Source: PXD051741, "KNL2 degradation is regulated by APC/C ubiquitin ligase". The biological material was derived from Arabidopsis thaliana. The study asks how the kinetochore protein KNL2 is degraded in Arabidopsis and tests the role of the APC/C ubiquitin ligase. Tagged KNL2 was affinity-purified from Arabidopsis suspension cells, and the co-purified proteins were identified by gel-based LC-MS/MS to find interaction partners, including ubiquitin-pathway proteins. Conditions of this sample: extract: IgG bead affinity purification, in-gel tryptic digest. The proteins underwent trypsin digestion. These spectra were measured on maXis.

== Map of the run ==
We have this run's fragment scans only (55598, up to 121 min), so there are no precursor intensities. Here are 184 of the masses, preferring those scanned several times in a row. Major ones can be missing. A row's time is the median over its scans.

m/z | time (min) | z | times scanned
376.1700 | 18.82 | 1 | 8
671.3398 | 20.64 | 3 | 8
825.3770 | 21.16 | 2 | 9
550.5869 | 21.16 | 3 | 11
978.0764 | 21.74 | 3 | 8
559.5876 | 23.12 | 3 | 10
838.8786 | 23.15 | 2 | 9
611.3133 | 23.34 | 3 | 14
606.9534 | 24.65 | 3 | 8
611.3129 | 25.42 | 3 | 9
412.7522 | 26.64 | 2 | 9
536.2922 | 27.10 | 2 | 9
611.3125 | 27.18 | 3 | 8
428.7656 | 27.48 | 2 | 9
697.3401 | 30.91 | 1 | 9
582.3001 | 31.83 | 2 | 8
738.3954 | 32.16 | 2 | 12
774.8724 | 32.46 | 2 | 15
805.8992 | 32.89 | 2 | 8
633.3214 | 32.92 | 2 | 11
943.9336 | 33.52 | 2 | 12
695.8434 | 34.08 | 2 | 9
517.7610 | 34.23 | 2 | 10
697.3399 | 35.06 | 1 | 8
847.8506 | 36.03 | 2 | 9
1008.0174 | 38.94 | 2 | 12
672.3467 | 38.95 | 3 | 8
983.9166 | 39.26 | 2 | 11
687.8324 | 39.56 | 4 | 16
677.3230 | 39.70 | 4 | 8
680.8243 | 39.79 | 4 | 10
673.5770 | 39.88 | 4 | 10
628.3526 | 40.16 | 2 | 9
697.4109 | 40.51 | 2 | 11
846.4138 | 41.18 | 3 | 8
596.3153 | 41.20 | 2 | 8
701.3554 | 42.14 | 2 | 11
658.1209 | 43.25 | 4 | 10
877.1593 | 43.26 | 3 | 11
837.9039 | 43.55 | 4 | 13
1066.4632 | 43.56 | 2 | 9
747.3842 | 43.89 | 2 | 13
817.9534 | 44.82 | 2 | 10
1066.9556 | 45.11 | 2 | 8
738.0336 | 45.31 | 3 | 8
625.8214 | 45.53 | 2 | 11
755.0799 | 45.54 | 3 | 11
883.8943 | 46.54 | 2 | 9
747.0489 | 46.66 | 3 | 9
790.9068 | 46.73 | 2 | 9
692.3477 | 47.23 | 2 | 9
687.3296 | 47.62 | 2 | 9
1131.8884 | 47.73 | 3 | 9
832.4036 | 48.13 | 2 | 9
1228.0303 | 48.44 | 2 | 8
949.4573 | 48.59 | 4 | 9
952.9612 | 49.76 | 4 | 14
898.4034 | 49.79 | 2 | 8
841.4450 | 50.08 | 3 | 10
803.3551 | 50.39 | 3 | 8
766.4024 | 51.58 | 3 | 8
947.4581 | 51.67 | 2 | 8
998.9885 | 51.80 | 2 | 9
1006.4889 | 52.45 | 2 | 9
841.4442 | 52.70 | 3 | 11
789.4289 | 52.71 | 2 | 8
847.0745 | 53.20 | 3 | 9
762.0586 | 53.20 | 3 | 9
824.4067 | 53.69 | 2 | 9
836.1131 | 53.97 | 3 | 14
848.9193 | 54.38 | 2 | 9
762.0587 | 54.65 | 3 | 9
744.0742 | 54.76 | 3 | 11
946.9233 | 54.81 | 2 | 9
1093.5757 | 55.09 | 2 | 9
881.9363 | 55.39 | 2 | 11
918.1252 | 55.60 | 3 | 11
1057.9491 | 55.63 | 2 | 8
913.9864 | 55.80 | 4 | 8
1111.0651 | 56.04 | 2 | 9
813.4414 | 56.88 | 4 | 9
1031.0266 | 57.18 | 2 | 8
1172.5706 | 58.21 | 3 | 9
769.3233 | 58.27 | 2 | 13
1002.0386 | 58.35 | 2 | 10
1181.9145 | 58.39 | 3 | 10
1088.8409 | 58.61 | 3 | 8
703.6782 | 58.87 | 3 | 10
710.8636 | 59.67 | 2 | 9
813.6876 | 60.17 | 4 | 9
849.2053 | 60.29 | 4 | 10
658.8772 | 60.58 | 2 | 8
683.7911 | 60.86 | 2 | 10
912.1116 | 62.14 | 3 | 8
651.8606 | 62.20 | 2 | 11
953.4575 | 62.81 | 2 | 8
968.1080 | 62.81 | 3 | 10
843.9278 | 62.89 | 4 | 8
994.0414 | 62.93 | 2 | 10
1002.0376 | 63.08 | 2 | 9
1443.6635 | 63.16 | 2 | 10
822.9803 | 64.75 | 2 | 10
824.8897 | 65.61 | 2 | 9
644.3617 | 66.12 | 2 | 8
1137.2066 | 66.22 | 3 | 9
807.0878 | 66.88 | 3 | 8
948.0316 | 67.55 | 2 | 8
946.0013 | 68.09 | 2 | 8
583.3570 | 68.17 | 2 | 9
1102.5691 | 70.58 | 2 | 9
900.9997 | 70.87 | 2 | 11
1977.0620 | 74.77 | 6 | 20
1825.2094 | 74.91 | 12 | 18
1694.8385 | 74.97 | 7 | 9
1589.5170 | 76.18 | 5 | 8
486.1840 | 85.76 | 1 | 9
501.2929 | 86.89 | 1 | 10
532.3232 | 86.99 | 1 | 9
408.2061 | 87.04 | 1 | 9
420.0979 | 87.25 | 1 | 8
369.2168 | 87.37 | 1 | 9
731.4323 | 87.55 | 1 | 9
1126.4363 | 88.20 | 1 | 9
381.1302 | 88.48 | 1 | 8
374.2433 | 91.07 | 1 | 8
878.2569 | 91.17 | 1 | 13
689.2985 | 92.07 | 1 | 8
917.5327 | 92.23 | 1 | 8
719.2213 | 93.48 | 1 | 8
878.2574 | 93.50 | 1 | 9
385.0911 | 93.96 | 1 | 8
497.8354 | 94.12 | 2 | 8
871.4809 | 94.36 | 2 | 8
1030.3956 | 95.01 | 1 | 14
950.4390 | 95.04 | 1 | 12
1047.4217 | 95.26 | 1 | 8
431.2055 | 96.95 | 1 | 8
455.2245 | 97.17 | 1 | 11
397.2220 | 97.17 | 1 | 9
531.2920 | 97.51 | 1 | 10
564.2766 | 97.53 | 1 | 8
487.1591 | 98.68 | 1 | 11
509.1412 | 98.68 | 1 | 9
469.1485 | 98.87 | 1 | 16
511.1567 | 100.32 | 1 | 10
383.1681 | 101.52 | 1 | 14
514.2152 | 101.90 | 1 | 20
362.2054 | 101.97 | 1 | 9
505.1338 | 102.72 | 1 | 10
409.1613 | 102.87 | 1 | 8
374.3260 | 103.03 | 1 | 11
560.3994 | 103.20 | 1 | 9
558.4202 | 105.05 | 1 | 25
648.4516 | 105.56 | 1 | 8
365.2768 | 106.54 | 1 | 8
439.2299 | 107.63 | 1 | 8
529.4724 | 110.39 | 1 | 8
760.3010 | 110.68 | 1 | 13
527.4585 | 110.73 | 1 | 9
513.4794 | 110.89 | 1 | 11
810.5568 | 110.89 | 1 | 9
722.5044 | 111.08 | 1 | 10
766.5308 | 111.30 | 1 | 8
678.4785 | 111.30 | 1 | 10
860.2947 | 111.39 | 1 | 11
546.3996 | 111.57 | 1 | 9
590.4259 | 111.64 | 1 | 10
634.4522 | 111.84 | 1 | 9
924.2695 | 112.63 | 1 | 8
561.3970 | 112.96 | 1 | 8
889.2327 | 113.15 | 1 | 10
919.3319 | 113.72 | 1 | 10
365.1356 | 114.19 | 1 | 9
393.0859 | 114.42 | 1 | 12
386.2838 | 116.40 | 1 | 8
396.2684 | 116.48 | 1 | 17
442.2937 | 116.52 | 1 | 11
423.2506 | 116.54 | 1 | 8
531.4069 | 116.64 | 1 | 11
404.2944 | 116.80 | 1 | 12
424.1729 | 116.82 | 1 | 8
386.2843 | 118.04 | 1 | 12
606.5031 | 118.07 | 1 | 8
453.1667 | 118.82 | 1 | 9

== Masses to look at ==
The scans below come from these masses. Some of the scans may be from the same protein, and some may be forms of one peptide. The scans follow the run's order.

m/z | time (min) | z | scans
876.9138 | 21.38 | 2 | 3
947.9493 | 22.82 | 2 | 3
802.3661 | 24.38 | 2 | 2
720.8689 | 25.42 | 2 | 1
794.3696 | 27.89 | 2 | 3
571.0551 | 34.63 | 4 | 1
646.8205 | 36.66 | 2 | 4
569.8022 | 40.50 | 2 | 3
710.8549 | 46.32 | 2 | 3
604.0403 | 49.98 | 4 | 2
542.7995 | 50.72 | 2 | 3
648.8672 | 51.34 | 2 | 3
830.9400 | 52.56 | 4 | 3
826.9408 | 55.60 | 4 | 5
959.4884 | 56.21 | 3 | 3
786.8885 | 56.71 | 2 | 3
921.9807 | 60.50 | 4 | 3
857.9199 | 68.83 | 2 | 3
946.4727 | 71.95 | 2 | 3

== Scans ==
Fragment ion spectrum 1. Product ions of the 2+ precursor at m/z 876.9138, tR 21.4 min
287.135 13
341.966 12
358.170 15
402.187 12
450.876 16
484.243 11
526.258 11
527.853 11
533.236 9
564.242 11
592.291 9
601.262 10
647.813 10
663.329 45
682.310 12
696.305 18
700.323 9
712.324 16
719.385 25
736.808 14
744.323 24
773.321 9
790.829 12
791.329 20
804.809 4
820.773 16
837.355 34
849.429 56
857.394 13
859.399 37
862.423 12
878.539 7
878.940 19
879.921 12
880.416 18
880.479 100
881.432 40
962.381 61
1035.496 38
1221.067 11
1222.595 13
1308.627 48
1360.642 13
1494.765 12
Marked peaks:
y(5)	592.291
y(6) +A	663.329
y(8) +SV	849.429
y(10) +GE	1035.496
y(13) +SSV	1308.627
b(3) +SAQ	287.135
b(4) +A	358.170
b(7)-H2O	601.262
b(8)-H2O	700.323
Possible peptides: {"SAQASSSVGESVAQTSEK": 0.90}
Source protein: Fe-S cluster assembly factor HCF101, chloroplastic (HCF101, Q6STH5)

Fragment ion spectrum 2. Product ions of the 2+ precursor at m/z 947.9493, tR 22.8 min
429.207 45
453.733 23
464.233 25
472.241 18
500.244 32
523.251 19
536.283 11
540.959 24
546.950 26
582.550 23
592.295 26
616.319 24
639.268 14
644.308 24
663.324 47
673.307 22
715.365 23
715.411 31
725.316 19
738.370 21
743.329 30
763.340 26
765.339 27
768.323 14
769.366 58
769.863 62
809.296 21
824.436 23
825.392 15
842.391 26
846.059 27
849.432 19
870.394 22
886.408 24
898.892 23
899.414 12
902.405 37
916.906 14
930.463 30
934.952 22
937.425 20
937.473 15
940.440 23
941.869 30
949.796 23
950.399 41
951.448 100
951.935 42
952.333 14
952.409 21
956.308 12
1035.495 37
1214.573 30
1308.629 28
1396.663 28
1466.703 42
Compared with scan 1, this peptide measures about 142.07 Da heavier. Shared peaks include that scan's y(5), y(6), y(8), y(10) and y(13). Moved by the same mass: scan 1's b(3) to 429.207 (b(5) here), b(4) to 500.244 (b(6) here).
Marked peaks:
y(4)	464.233
y(5) +Q	592.295
y(6) +A	663.324
y(8) +SV	849.432
y(10) +GE	1035.495
y(13) +SSV	1308.629
y(15) +AS	1466.703
b(5)	429.207
b(6) +A	500.244
b(9)-H2O	743.329
b(10)-H2O	842.391
b(11)-H2O	899.414
b(14)-H2O	1214.573
Possible peptides: {"AASAQASSSVGESVAQTSEK": 0.90}
Source protein: Fe-S cluster assembly factor HCF101, chloroplastic (HCF101, Q6STH5)

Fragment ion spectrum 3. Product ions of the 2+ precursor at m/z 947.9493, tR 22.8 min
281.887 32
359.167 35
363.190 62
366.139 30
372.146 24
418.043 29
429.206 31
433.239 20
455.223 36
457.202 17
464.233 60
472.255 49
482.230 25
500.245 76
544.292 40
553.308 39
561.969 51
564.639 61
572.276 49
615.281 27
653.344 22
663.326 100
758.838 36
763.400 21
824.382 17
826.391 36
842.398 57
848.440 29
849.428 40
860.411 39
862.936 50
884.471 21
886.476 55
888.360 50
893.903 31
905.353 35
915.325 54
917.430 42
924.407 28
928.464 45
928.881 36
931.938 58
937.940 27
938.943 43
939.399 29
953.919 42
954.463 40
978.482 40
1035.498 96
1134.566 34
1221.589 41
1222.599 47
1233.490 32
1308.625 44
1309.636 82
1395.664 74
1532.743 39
The same precursor as scan 2 and at about the same time. Shared peaks include scan 2's b(5), b(6), y(4), y(6), y(8), y(10) and y(13).
Marked peaks:
y(3) +SEK	363.190
y(4) +T	464.233
y(6) +AQ	663.326
y(8) +SV	849.428
y(9) +E	978.482
y(10) +G	1035.498
y(11) +V	1134.566
y(12) +S	1221.589
y(13) +S	1308.625
y(14) +S	1395.664
b(5)	429.206
b(6) +A	500.245
b(10)	860.411
b(11) +G	917.430
b(17)	1532.743
y(17)-H2O++	824.382
b(6)-H2O	482.230
b(10)-H2O	842.398
precursor-H2O++	938.943
y(12) 13C	1222.599
Possible peptides: {"AASAQASSSVGESVAQTSEK": 0.99}
Source protein: Fe-S cluster assembly factor HCF101, chloroplastic (HCF101, Q6STH5)

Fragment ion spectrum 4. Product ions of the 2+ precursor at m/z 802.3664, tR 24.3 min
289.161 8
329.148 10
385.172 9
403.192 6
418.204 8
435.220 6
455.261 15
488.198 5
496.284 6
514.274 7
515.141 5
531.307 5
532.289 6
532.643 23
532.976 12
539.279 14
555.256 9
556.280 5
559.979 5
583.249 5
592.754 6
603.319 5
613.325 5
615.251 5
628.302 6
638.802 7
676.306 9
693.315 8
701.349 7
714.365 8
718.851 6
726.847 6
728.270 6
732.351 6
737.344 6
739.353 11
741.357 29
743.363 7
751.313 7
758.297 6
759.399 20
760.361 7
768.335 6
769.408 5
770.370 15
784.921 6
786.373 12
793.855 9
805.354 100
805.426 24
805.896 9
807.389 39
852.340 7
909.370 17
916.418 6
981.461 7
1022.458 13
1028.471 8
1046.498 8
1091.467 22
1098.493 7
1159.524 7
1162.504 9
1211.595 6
Marked peaks:
y(3) +QDR	418.204
y(9)	1091.467
y(10) +A	1162.504
b(3) +AQE	329.148
y(11)-CH4SO	1211.595
precursor-CH4SO++	770.370
precursor-NH3++	793.855
Possible peptides: {"AQELAANM[Oxidation]GFHQDR": 0.90}
Source protein: Protein RDM16 (RDM16, Q9C7E7)

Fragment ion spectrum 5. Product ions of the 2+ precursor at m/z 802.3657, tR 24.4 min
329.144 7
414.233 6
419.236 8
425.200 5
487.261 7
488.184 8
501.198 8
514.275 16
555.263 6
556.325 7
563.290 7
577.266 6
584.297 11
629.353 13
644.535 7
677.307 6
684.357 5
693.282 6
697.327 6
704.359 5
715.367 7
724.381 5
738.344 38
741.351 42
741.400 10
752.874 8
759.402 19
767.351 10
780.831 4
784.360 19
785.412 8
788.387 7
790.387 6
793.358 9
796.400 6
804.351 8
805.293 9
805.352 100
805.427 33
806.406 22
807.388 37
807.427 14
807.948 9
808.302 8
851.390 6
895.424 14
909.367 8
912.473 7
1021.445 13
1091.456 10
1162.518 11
The same precursor as scan 4 and at about the same time. Shared peaks include that scan's b(3), y(9) and y(10).
Marked peaks:
y(4)	555.263
y(9)	1091.456
y(10) +A	1162.518
b(3) +AQE	329.144
b(6) +LAA	584.297
y(6)-H2O	741.351
b(4)-NH3	425.200
precursor-H2O++	793.358
Possible peptides: {"AQELAANM[Oxidation]GFHQDR": 0.90}
Source protein: Protein RDM16 (RDM16, Q9C7E7)

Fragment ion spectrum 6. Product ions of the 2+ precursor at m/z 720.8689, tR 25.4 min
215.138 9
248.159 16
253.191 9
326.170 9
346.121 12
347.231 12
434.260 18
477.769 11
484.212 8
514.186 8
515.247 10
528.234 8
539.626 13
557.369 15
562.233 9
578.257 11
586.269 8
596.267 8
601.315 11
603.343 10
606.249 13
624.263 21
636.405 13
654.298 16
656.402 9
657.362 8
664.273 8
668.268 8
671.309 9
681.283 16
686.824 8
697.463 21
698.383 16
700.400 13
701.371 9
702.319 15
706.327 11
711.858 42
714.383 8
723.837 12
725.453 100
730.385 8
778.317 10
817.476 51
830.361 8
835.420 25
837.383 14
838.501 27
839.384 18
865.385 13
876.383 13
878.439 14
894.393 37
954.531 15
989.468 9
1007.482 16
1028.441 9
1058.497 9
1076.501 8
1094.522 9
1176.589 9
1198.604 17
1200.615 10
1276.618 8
Marked peaks:
y(2) +TK	248.159
y(3) +V	347.231
y(4) +S	434.260
y(8)	817.476
y(9) +H	954.531
y(9)++	477.769
y(11) +DE	1198.604
b(5)	624.263
b(6) +G	681.283
b(8) +NV	894.393
b(9) +I	1007.482
b(10) +S	1094.522
b(5)-H2O	606.249
b(8)-H2O	876.383
b(9)-H2O	989.468
b(10)-H2O	1076.501
b(12)-H2O	1276.618
a(2)	215.138
a(5)	596.267
precursor-H2O++	711.858
Possible peptides: {"EIDEHGNVISVTK": 0.99}
Source protein: Protein RDM16 (RDM16, Q9C7E7)

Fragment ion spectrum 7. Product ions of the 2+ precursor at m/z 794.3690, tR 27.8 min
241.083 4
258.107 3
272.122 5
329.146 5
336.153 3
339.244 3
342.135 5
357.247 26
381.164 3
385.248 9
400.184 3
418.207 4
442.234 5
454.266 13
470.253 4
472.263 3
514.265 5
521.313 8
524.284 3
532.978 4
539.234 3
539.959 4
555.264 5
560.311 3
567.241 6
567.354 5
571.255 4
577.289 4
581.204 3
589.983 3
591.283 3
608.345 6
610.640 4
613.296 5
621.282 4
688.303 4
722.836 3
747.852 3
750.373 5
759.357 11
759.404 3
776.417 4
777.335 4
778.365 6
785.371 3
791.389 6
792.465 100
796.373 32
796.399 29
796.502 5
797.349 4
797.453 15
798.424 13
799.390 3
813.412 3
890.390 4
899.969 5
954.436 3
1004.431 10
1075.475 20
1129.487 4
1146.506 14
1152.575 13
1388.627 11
Relative to scan 5, this peptide measures about 15.99 Da lighter. Shared peaks include that scan's b(3) and y(4). Moved by the same mass: scan 5's y(9) to 1075.475, y(10) to 1146.506.
Marked peaks:
y(3) +QDR	418.207
y(4) +H	555.264
y(6) +GF	759.357
y(7) +M	890.390
y(8) +N	1004.431
y(9) +A	1075.475
y(10) +A	1146.506
y(12) +EL	1388.627
b(3) +AQE	329.146
b(4) +L	442.234
y(10)-NH3	1129.487
precursor-H2O++	785.371
Possible peptides: {"AQELAANMGFHQDR": 0.99}
Source protein: Protein RDM16 (RDM16, Q9C7E7)

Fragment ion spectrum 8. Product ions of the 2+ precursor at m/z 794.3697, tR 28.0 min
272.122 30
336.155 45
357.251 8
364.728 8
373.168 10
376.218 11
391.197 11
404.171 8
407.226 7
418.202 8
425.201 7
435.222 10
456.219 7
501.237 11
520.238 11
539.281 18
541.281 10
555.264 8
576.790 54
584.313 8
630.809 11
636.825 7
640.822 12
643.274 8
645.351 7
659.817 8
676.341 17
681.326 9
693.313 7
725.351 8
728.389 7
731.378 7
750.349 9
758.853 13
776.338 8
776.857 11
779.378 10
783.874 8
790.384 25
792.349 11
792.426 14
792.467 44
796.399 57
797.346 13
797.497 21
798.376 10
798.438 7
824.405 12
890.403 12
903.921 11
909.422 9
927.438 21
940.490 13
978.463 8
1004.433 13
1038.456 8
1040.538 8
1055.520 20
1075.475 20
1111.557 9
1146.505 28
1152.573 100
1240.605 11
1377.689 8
The same precursor as scan 7 and at about the same time. The peaks in common include scan 7's y(3), y(4), y(7), y(8), y(9) and y(10).
Marked peaks:
y(3) +QDR	418.202
y(4) +H	555.264
y(7) +MGF	890.403
y(8) +N	1004.433
y(9) +A	1075.475
y(10) +A	1146.505
y(13)++ +QEL	758.853
b(6)	584.313
y(13)-NH3++	750.349
b(4)-NH3	425.201
b(7)-NH3	681.326
Possible peptides: {"AQELAANMGFHQDR": 0.90}
Source protein: Protein RDM16 (RDM16, Q9C7E7)

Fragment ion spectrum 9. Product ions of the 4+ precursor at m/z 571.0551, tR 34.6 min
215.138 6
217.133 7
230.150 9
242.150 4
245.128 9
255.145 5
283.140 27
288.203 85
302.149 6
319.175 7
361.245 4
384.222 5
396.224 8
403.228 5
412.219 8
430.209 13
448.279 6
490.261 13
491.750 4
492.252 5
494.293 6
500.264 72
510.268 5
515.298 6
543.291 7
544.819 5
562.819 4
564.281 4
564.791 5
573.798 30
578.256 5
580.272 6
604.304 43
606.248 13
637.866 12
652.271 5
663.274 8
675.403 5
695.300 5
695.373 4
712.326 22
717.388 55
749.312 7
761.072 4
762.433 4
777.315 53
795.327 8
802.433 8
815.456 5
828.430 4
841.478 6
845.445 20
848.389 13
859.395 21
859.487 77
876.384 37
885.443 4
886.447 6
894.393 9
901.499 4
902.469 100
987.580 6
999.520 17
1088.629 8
Marked peaks:
y(3) +TLK	361.245
y(4) +S	448.279
y(6) +NL	675.403
y(7) +S	762.433
y(8) +P	859.487
y(9) +K	987.580
y(9)++	494.293
y(10) +T	1088.629
y(10)++	544.819
y(12)++ +SV	637.866
b(7)	795.327
b(8) +V	894.393
y(8)-H2O	841.478
b(5)-H2O	606.248
b(6)-H2O	663.274
b(7)-H2O	777.315
b(8)-H2O	876.384
a(2)	215.138
precursor+++	761.072
internal-GNVI	384.222
internal-PSNL	412.219
Possible peptides: {"EIDEHGNVISVTKPSNLSTLK": 0.99}
Source protein: Protein RDM16 (RDM16, Q9C7E7)

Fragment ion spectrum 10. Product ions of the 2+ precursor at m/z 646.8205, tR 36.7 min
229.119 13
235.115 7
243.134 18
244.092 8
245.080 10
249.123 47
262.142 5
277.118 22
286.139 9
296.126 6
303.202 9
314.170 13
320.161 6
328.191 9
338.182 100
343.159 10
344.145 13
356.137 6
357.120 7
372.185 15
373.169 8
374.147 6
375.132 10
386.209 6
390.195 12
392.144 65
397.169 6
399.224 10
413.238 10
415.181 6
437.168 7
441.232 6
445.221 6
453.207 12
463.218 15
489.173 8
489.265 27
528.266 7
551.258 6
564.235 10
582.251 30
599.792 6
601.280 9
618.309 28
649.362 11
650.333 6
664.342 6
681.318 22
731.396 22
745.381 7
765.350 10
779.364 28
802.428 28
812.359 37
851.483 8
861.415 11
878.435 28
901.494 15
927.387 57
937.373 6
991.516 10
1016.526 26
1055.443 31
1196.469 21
Marked peaks:
y(3) +ENK	390.195
y(4) +V	489.265
y(5) +E	618.309
y(6) +I	731.396
y(7) +A	802.428
y(8) +V	901.494
y(9) +D	1016.526
b(2) +FE	277.118
b(3) +D	392.144
y(3)-H2O	372.185
y(3)-NH3	373.169
y(5)-NH3	601.280
a(2)	249.123
internal-DVA	286.139
internal-AIE	314.170
internal-VEN	343.159
internal-EDV	344.145
internal-DVAI	399.224
internal-VAIE	413.238
internal-EDVA	415.181
Possible peptides: {"FEDVAIEVENK": 0.99}
Source protein: Protein RDM16 (RDM16, Q9C7E7)

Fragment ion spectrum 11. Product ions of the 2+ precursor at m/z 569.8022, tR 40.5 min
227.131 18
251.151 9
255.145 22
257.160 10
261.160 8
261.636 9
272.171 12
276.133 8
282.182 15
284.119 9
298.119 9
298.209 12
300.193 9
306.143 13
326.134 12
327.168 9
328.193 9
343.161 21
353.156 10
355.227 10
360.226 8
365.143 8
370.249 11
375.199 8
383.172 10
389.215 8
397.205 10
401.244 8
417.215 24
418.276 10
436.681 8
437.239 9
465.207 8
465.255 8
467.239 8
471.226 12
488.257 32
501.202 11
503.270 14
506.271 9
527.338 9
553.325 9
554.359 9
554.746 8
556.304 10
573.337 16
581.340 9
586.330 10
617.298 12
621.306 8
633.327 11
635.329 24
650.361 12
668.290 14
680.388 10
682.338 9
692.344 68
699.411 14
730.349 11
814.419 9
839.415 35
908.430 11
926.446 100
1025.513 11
Marked peaks:
y(4)	417.215
y(5) +A	488.257
y(6) +F	635.329
y(7) +G	692.344
y(8) +F	839.415
y(9) +S	926.446
y(10) +V	1025.513
b(3) +LVS	300.193
y(5)-NH3	471.226
y(9)-H2O	908.430
b(3)-H2O	282.182
internal-GFA	276.133
Possible peptides: {"LVSFGFAGQGR": 0.99}
Source protein: Fe-S cluster assembly factor HCF101, chloroplastic (HCF101, Q6STH5)

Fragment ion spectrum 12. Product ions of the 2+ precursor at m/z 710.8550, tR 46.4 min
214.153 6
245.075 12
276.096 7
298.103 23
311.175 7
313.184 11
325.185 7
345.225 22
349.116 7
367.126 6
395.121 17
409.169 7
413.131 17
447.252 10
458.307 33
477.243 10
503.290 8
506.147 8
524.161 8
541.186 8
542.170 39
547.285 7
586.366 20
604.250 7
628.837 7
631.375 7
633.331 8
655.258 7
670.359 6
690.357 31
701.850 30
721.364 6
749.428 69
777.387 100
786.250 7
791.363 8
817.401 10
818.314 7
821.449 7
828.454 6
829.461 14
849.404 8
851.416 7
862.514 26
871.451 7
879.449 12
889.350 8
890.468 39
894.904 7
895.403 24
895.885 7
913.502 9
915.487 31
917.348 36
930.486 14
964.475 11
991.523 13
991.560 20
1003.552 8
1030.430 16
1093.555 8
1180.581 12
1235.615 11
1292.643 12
Marked peaks:
y(3) +GIR	345.225
y(4) +L	458.307
y(5) +Q	586.366
y(6) +Y	749.428
y(7) +L	862.514
y(8) +E	991.560
y(10) +ED	1235.615
y(11) +G	1292.643
b(3)-NH3	298.103
b(4)-NH3	413.131
b(5)-H2O	541.186
b(5)-NH3	542.170
b(6)-NH3	655.258
b(7)-NH3	818.314
precursor-H2O++	701.850
Possible peptides: {"QGEDELYQLGIR": 0.99}
Source protein: Multiple inositol polyphosphate phosphatase 1 (At1g09870, Q941B2)

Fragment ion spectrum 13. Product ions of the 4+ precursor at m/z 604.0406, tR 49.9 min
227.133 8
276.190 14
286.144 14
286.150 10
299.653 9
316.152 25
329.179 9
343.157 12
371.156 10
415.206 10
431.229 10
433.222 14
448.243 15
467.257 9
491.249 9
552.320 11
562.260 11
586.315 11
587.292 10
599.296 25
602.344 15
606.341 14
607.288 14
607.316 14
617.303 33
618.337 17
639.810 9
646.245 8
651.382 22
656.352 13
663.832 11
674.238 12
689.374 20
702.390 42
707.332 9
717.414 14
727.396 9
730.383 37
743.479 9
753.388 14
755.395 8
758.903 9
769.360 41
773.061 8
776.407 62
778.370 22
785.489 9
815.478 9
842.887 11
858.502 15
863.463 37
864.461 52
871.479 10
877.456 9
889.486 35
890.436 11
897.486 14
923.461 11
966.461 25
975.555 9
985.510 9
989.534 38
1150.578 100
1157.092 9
Marked peaks:
y(4)	552.320
y(5) +V	651.382
y(7) +PD	863.463
y(10)++ +DYH	639.810
b(2) +ER	286.150
b(3) +F	433.222
b(5) +PS	617.303
b(6) +L	730.383
b(7) +F	877.456
b(3)-H2O	415.206
b(5)-H2O	599.296
a(6)	702.390
Possible peptides: {"ERFPSLFEEDYHPDVYTIR": 0.99}
Source protein: Multiple inositol polyphosphate phosphatase 1 (At1g09870, Q941B2)

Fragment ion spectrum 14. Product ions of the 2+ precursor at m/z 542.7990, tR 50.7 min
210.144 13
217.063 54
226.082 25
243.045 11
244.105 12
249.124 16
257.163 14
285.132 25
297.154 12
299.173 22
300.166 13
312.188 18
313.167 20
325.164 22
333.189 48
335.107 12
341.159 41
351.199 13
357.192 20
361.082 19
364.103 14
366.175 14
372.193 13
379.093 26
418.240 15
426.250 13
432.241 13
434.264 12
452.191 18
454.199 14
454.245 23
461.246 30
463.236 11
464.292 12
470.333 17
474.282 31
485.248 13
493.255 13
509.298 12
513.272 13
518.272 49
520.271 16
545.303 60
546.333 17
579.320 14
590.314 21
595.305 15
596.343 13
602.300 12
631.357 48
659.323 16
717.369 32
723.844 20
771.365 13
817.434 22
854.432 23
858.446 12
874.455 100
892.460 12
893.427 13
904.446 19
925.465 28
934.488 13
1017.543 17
Marked peaks:
y(2) +WK	333.189
y(3) +Q	461.246
y(4) +G	518.272
y(5) +L	631.357
y(6) +W	817.434
y(7) +G	874.455
b(4)	454.245
a(4)	426.250
internal-LGQ	299.173
internal-PGW	341.159
internal-GWL	357.192
internal-WLGQ	485.248
Possible peptides: {"IPGWLGQWK": 0.99}
Source protein: Multiple inositol polyphosphate phosphatase 1 (At1g09870, Q941B2)

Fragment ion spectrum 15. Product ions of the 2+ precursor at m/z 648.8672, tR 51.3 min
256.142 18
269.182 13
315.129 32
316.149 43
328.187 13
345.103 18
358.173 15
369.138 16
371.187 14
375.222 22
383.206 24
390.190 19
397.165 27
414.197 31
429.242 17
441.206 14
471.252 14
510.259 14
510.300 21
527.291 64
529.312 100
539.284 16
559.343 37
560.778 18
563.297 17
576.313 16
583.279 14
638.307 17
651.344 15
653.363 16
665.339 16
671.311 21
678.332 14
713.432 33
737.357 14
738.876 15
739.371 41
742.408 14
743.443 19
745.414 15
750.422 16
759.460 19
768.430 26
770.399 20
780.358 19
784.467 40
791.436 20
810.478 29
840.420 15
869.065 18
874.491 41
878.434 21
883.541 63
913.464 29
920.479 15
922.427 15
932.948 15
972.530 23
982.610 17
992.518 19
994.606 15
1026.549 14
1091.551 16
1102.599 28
Marked peaks:
y(4)	529.312
y(6) +AL	713.432
y(7) +A	784.467
y(8) +V	883.541
y(9) +V	982.610
b(3) +ANE	315.129
b(4) +V	414.197
b(8)	768.430
b(4)-NH3	397.165
b(7)-NH3	638.307
b(8)-H2O	750.422
internal-EVV	328.187
internal-PWV	383.206
Possible peptides: {"ANEVVAALPWVK": 0.90}
Source protein: Fe-S cluster assembly factor HCF101, chloroplastic (HCF101, Q6STH5)

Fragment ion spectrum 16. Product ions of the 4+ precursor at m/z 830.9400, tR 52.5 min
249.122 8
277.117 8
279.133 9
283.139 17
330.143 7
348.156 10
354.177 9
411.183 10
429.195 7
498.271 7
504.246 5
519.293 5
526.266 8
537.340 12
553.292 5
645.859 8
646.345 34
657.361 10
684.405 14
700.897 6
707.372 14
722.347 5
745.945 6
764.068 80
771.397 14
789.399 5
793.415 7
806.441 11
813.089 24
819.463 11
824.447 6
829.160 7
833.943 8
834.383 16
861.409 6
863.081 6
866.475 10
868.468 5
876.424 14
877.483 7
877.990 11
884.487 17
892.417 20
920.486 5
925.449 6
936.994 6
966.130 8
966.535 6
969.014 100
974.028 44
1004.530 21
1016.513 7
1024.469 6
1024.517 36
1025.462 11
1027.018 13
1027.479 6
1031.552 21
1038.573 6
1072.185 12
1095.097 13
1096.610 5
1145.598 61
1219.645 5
Marked peaks:
y(13)++	745.945
y(14)++ +M[Oxidation]	819.463
y(16)++ +SD	920.486
y(17)++ +P	969.014
y(17)+++	646.345
y(18)++ +A	1004.530
y(21)++ +PGQ	1145.598
y(21)+++	764.068
y(22)+++ +F	813.089
b(2) +EF	277.117
b(3) +A	348.156
b(6) +PVI	657.361
b(7) +N	771.397
b(8) +L	884.487
b(9) +F	1031.552
y(15)-NH3++	868.468
b(3)-H2O	330.143
b(5)-H2O	526.266
b(8)-H2O	866.475
a(2)	249.122
internal-PGQ	283.139
internal-PGQA	354.177
internal-PVINL	537.340
internal-PVINLF	684.405
Possible peptides: {"EFAPVINLFPGQAPSDM[Oxidation]TVAQRPEKPPVLR": 0.90}
Source protein: Protein RDM16 (RDM16, Q9C7E7)

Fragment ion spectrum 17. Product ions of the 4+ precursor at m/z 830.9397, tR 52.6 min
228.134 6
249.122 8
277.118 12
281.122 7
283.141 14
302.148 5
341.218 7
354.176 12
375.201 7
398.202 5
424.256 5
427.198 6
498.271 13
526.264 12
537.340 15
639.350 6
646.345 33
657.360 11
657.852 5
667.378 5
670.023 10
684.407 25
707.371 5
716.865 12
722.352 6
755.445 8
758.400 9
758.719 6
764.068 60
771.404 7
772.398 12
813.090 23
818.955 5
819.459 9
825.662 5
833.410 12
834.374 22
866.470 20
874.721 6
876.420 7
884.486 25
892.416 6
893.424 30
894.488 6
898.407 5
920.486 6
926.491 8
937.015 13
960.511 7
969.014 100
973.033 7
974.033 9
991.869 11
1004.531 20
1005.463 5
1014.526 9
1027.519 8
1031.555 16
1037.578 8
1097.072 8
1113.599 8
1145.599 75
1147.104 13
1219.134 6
The same precursor as scan 16 and at about the same time. Recurring here: that scan's y(14)++, y(16)++, y(17)++, y(17)+++, y(18)++, y(21)++, y(21)+++ and y(22)+++.
Marked peaks:
y(14)++	819.459
y(16)++ +SD	920.486
y(17)++ +P	969.014
y(17)+++	646.345
y(18)++ +A	1004.531
y(18)+++	670.023
y(20)++ +GQ	1097.072
y(21)++ +P	1145.599
y(21)+++	764.068
y(22)++ +F	1219.134
y(22)+++	813.090
y(25)+++ +INL	926.491
y(27)+++ +PV	991.869
b(2) +EF	277.118
b(6)	657.360
b(7) +N	771.404
b(8) +L	884.486
b(9) +F	1031.555
y(17)-CH4SO++	937.015
y(21)-CH4SO++	1113.599
b(4)-H2O	427.198
b(5)-H2O	526.264
b(6)-H2O	639.350
b(8)-H2O	866.470
b(9)-NH3	1014.526
a(2)	249.122
internal-IN	228.134
internal-PGQ	283.141
internal-FPG	302.148
internal-INL	341.218
internal-PGQA	354.176
internal-NLF	375.201
internal-PVIN	424.256
internal-PVINL	537.340
internal-PVINLF	684.407
Possible peptides: {"EFAPVINLFPGQAPSDM[Oxidation]TVAQRPEKPPVLR": 0.90}
Source protein: Protein RDM16 (RDM16, Q9C7E7)

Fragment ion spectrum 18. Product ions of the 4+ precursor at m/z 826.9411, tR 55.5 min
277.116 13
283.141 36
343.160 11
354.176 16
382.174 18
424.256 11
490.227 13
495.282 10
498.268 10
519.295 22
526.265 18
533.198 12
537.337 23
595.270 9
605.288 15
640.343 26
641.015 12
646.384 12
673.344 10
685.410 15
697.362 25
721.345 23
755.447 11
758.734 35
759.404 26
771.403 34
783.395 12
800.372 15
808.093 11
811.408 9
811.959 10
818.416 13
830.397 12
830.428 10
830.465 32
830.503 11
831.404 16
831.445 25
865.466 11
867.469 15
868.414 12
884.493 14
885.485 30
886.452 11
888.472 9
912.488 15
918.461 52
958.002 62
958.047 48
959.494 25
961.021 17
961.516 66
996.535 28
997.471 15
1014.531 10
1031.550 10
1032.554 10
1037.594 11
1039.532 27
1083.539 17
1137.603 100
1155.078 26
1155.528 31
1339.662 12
Relative to scan 17, the neutral mass is about 15.99 Da lighter. The peaks in common include scan 17's b(2), b(7), b(8) and b(9). Shifted by that mass, divided by the ion's charge: that scan's y(16)++ to 912.488, y(17)++ to 961.021, y(17)+++ to 641.015, y(18)++ to 996.535, y(21)++ to 1137.603.
Marked peaks:
y(16)++	912.488
y(17)++ +P	961.021
y(17)+++	641.015
y(18)++ +A	996.535
y(21)++ +PGQ	1137.603
y(21)+++	758.734
b(2) +EF	277.116
b(7)	771.403
b(8) +L	884.493
b(9) +F	1031.550
y(9)-H2O++	537.337
b(5)-H2O	526.265
b(8)-NH3	867.469
b(9)-NH3	1014.531
internal-PGQ	283.141
internal-PGQA	354.176
internal-PVIN	424.256
b(9) 13C	1032.554
Possible peptides: {"EFAPVINLFPGQAPSDMTVAQRPEKPPVLR": 0.60}
Source protein: Protein RDM16 (RDM16, Q9C7E7), if the peptide is right
Looks chimeric with: FYAISAEFPEFSNK [z=2] - b(3) 382.174, y(6) 721.345, y(7) 868.414, b(10) 1155.528

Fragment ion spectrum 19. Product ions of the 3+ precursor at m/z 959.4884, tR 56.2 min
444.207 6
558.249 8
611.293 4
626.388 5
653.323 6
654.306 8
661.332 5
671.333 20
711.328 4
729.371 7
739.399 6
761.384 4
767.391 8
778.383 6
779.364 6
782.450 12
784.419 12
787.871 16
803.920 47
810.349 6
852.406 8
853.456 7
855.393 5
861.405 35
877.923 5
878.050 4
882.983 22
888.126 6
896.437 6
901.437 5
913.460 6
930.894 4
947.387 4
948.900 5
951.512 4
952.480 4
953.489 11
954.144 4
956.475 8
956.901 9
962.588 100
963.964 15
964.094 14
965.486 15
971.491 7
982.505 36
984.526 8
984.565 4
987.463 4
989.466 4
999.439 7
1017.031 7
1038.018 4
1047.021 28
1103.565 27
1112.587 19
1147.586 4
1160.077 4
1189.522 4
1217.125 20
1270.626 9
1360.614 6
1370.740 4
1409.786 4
Marked peaks:
y(14)++	803.920
y(15)++ +V	853.456
y(18)++ +GSN	982.505
y(19)++ +E	1047.021
y(20)++ +I	1103.565
y(22)++ +NL	1217.125
y(24)+++ +TQ	888.126
b(4)	444.207
b(5) +N	558.249
b(6) +L	671.333
b(7) +I	784.419
b(8) +E	913.460
b(12)	1270.626
y(19)-H2O++	1038.018
b(6)-H2O	653.323
b(6)-NH3	654.306
b(7)-NH3	767.391
b(8)-NH3	896.437
b(9)-H2O	952.480
precursor-H2O+++	953.489
Possible peptides: {"DVTQNLIEGSNVPSEC[Carbamidomethyl]TPIHLNLVAR": 0.90}
Source protein: Multiple inositol polyphosphate phosphatase 1 (At1g09870, Q941B2)

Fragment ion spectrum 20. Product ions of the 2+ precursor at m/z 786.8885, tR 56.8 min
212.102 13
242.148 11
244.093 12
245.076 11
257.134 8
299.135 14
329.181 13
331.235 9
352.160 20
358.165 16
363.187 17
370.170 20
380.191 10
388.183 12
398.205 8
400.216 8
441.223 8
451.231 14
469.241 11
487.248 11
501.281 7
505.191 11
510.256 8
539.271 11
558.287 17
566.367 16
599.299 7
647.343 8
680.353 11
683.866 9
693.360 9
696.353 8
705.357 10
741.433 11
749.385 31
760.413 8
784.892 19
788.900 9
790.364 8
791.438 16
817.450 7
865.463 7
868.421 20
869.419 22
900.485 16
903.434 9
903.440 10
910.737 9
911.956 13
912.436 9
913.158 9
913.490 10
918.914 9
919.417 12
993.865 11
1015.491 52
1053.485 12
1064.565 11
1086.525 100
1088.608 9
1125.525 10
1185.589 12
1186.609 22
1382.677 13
Marked peaks:
y(3) +SEK	363.187
y(4) +F	510.256
y(6) +GL	680.353
y(8) +GM	868.421
y(9) +F	1015.491
y(10) +A	1086.525
y(11) +V	1185.589
b(5)	388.183
b(6) +V	487.248
b(7) +A	558.287
b(8) +F	705.357
b(3)-H2O	212.102
b(4)-H2O	299.135
b(5)-H2O	370.170
b(6)-H2O	469.241
internal-AVA	242.148
internal-ASAV	329.181
Possible peptides: {"ASASAVAFGMGLFSEK": 0.90}
Source protein: Multiple inositol polyphosphate phosphatase 1 (At1g09870, Q941B2)

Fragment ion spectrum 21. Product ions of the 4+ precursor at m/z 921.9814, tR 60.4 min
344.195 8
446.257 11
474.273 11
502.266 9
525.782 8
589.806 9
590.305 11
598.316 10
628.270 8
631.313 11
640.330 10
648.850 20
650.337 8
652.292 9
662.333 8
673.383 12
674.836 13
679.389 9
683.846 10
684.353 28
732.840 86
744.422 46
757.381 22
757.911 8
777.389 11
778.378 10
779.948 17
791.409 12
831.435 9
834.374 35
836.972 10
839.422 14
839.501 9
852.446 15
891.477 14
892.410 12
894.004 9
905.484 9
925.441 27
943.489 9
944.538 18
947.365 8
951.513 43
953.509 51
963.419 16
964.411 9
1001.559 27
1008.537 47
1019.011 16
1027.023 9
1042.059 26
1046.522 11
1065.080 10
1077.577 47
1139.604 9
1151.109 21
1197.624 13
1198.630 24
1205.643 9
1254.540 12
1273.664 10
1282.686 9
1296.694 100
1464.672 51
Marked peaks:
y(4)	446.257
y(6) +NI	673.383
y(7) +A	744.422
y(9) +SI	944.538
y(10) +G	1001.559
y(12) +GF	1205.643
y(18)++	891.477
y(21)++ +STL	1042.059
y(22)++ +A	1077.577
y(23)++ +F	1151.109
y(26)++ +GTS	1273.664
b(7)	684.353
b(9) +PA	852.446
b(10) +V	951.513
b(12) +ST	1139.604
y(8)-H2O	839.501
Possible peptides: {"VPPSTTTPAVSTGTSFASTLPHTGLAGFGSIANIEAVK": 0.90}
Source protein: Protein RDM16 (RDM16, Q9C7E7)

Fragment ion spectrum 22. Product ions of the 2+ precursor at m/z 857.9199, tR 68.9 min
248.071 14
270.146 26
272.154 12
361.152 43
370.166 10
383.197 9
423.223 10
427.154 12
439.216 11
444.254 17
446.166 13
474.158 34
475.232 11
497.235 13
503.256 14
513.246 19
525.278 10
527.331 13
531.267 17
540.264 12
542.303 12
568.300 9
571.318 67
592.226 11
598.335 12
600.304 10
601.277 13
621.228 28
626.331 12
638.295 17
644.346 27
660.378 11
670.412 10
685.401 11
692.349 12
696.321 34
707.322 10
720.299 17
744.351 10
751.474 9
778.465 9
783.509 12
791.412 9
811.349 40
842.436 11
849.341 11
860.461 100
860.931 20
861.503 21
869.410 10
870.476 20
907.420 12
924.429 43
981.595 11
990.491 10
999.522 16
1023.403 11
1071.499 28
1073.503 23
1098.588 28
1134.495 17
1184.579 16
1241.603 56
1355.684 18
Marked peaks:
y(3) +FEK	423.223
y(6) +GSE	696.321
y(7) +D	811.349
y(8) +L	924.429
y(9) +F	1071.499
y(10) +L	1184.579
y(11) +G	1241.603
b(2) +SC[Carbamidomethyl]	248.071
b(3) +L	361.152
b(5) +LG	531.267
b(6) +L	644.346
b(7) +F	791.412
b(5)-H2O	513.246
b(6)-H2O	626.331
Possible peptides: {"SC[Carbamidomethyl]LLGLFLDGSEFEK": 0.99}
Source protein: Multiple inositol polyphosphate phosphatase 1 (At1g09870, Q941B2)

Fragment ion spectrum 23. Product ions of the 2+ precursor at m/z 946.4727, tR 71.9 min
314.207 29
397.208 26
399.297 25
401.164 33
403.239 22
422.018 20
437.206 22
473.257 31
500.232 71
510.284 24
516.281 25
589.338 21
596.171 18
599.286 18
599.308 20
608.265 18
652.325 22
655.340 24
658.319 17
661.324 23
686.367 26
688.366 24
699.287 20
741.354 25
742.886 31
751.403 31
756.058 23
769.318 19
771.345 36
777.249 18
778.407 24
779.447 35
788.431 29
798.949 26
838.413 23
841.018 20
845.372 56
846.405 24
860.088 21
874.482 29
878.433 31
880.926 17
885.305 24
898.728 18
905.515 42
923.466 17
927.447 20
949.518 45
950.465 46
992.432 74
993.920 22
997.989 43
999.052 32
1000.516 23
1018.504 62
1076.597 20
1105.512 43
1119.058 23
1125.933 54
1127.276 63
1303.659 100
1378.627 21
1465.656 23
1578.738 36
Marked peaks:
y(9)	992.432
y(10) +L	1105.512
y(12) +SW	1378.627
y(13) +S	1465.656
y(14) +L	1578.738
b(3) +LSI	314.207
b(16)++	880.926
Possible peptides: {"LSILSSWLFGSSHDTEL": 0.99}
Source protein: Multiple inositol polyphosphate phosphatase 1 (At1g09870, Q941B2)

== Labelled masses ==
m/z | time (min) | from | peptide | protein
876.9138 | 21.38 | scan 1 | SAQASSSVGESVAQTSEK | HCF101
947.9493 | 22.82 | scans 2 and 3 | AASAQASSSVGESVAQTSEK | HCF101
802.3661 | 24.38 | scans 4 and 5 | AQELAANM[Oxidation]GFHQDR | RDM16
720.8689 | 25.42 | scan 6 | EIDEHGNVISVTK | RDM16
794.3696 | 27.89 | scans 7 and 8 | AQELAANMGFHQDR | RDM16
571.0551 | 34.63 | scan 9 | EIDEHGNVISVTKPSNLSTLK | RDM16
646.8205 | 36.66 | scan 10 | FEDVAIEVENK | RDM16
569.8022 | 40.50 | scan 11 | LVSFGFAGQGR | HCF101
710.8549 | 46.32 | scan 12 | QGEDELYQLGIR | Multiple inositol polyphosphate phosphatase 1 (Q941B2)
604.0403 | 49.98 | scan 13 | ERFPSLFEEDYHPDVYTIR | Multiple inositol polyphosphate phosphatase 1 (Q941B2)
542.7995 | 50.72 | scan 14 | IPGWLGQWK | Multiple inositol polyphosphate phosphatase 1 (Q941B2)
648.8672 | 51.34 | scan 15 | ANEVVAALPWVK | HCF101
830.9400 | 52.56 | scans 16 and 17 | EFAPVINLFPGQAPSDM[Oxidation]TVAQRPEKPPVLR | RDM16
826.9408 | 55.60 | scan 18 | EFAPVINLFPGQAPSDMTVAQRPEKPPVLR (uncertain) | RDM16, if the peptide is right
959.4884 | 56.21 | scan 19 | DVTQNLIEGSNVPSEC[Carbamidomethyl]TPIHLNLVAR | Multiple inositol polyphosphate phosphatase 1 (Q941B2)
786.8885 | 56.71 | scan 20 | ASASAVAFGMGLFSEK | Multiple inositol polyphosphate phosphatase 1 (Q941B2)
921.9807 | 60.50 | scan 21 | VPPSTTTPAVSTGTSFASTLPHTGLAGFGSIANIEAVK | RDM16
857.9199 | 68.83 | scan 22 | SC[Carbamidomethyl]LLGLFLDGSEFEK | Multiple inositol polyphosphate phosphatase 1 (Q941B2)
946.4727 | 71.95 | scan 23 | LSILSSWLFGSSHDTEL | Multiple inositol polyphosphate phosphatase 1 (Q941B2)

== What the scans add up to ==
- Scans 1, 2, 3, 11 and 15: 4 peptides of Fe-S cluster assembly factor HCF101, chloroplastic (HCF101, Q6STH5). These scans cover residues 62-81, 138-149 and 250-260 of its 532 residues.
- Scans 4, 5, 6, 7, 8, 9, 10, 16, 17 and 21: 6 peptides of Protein RDM16 (RDM16, Q9C7E7). These scans cover residues 130-140, 270-307, 309-352 and 359-379 of its 786 residues. Scan 18 may belong here too.
- Scans 12, 13, 14, 19, 20, 22 and 23: 7 peptides of Multiple inositol polyphosphate phosphatase 1 (At1g09870, Q941B2). These scans cover residues 40-65, 103-111, 126-137, 140-158, 165-180, 351-365 and 471-487 of its 487 residues.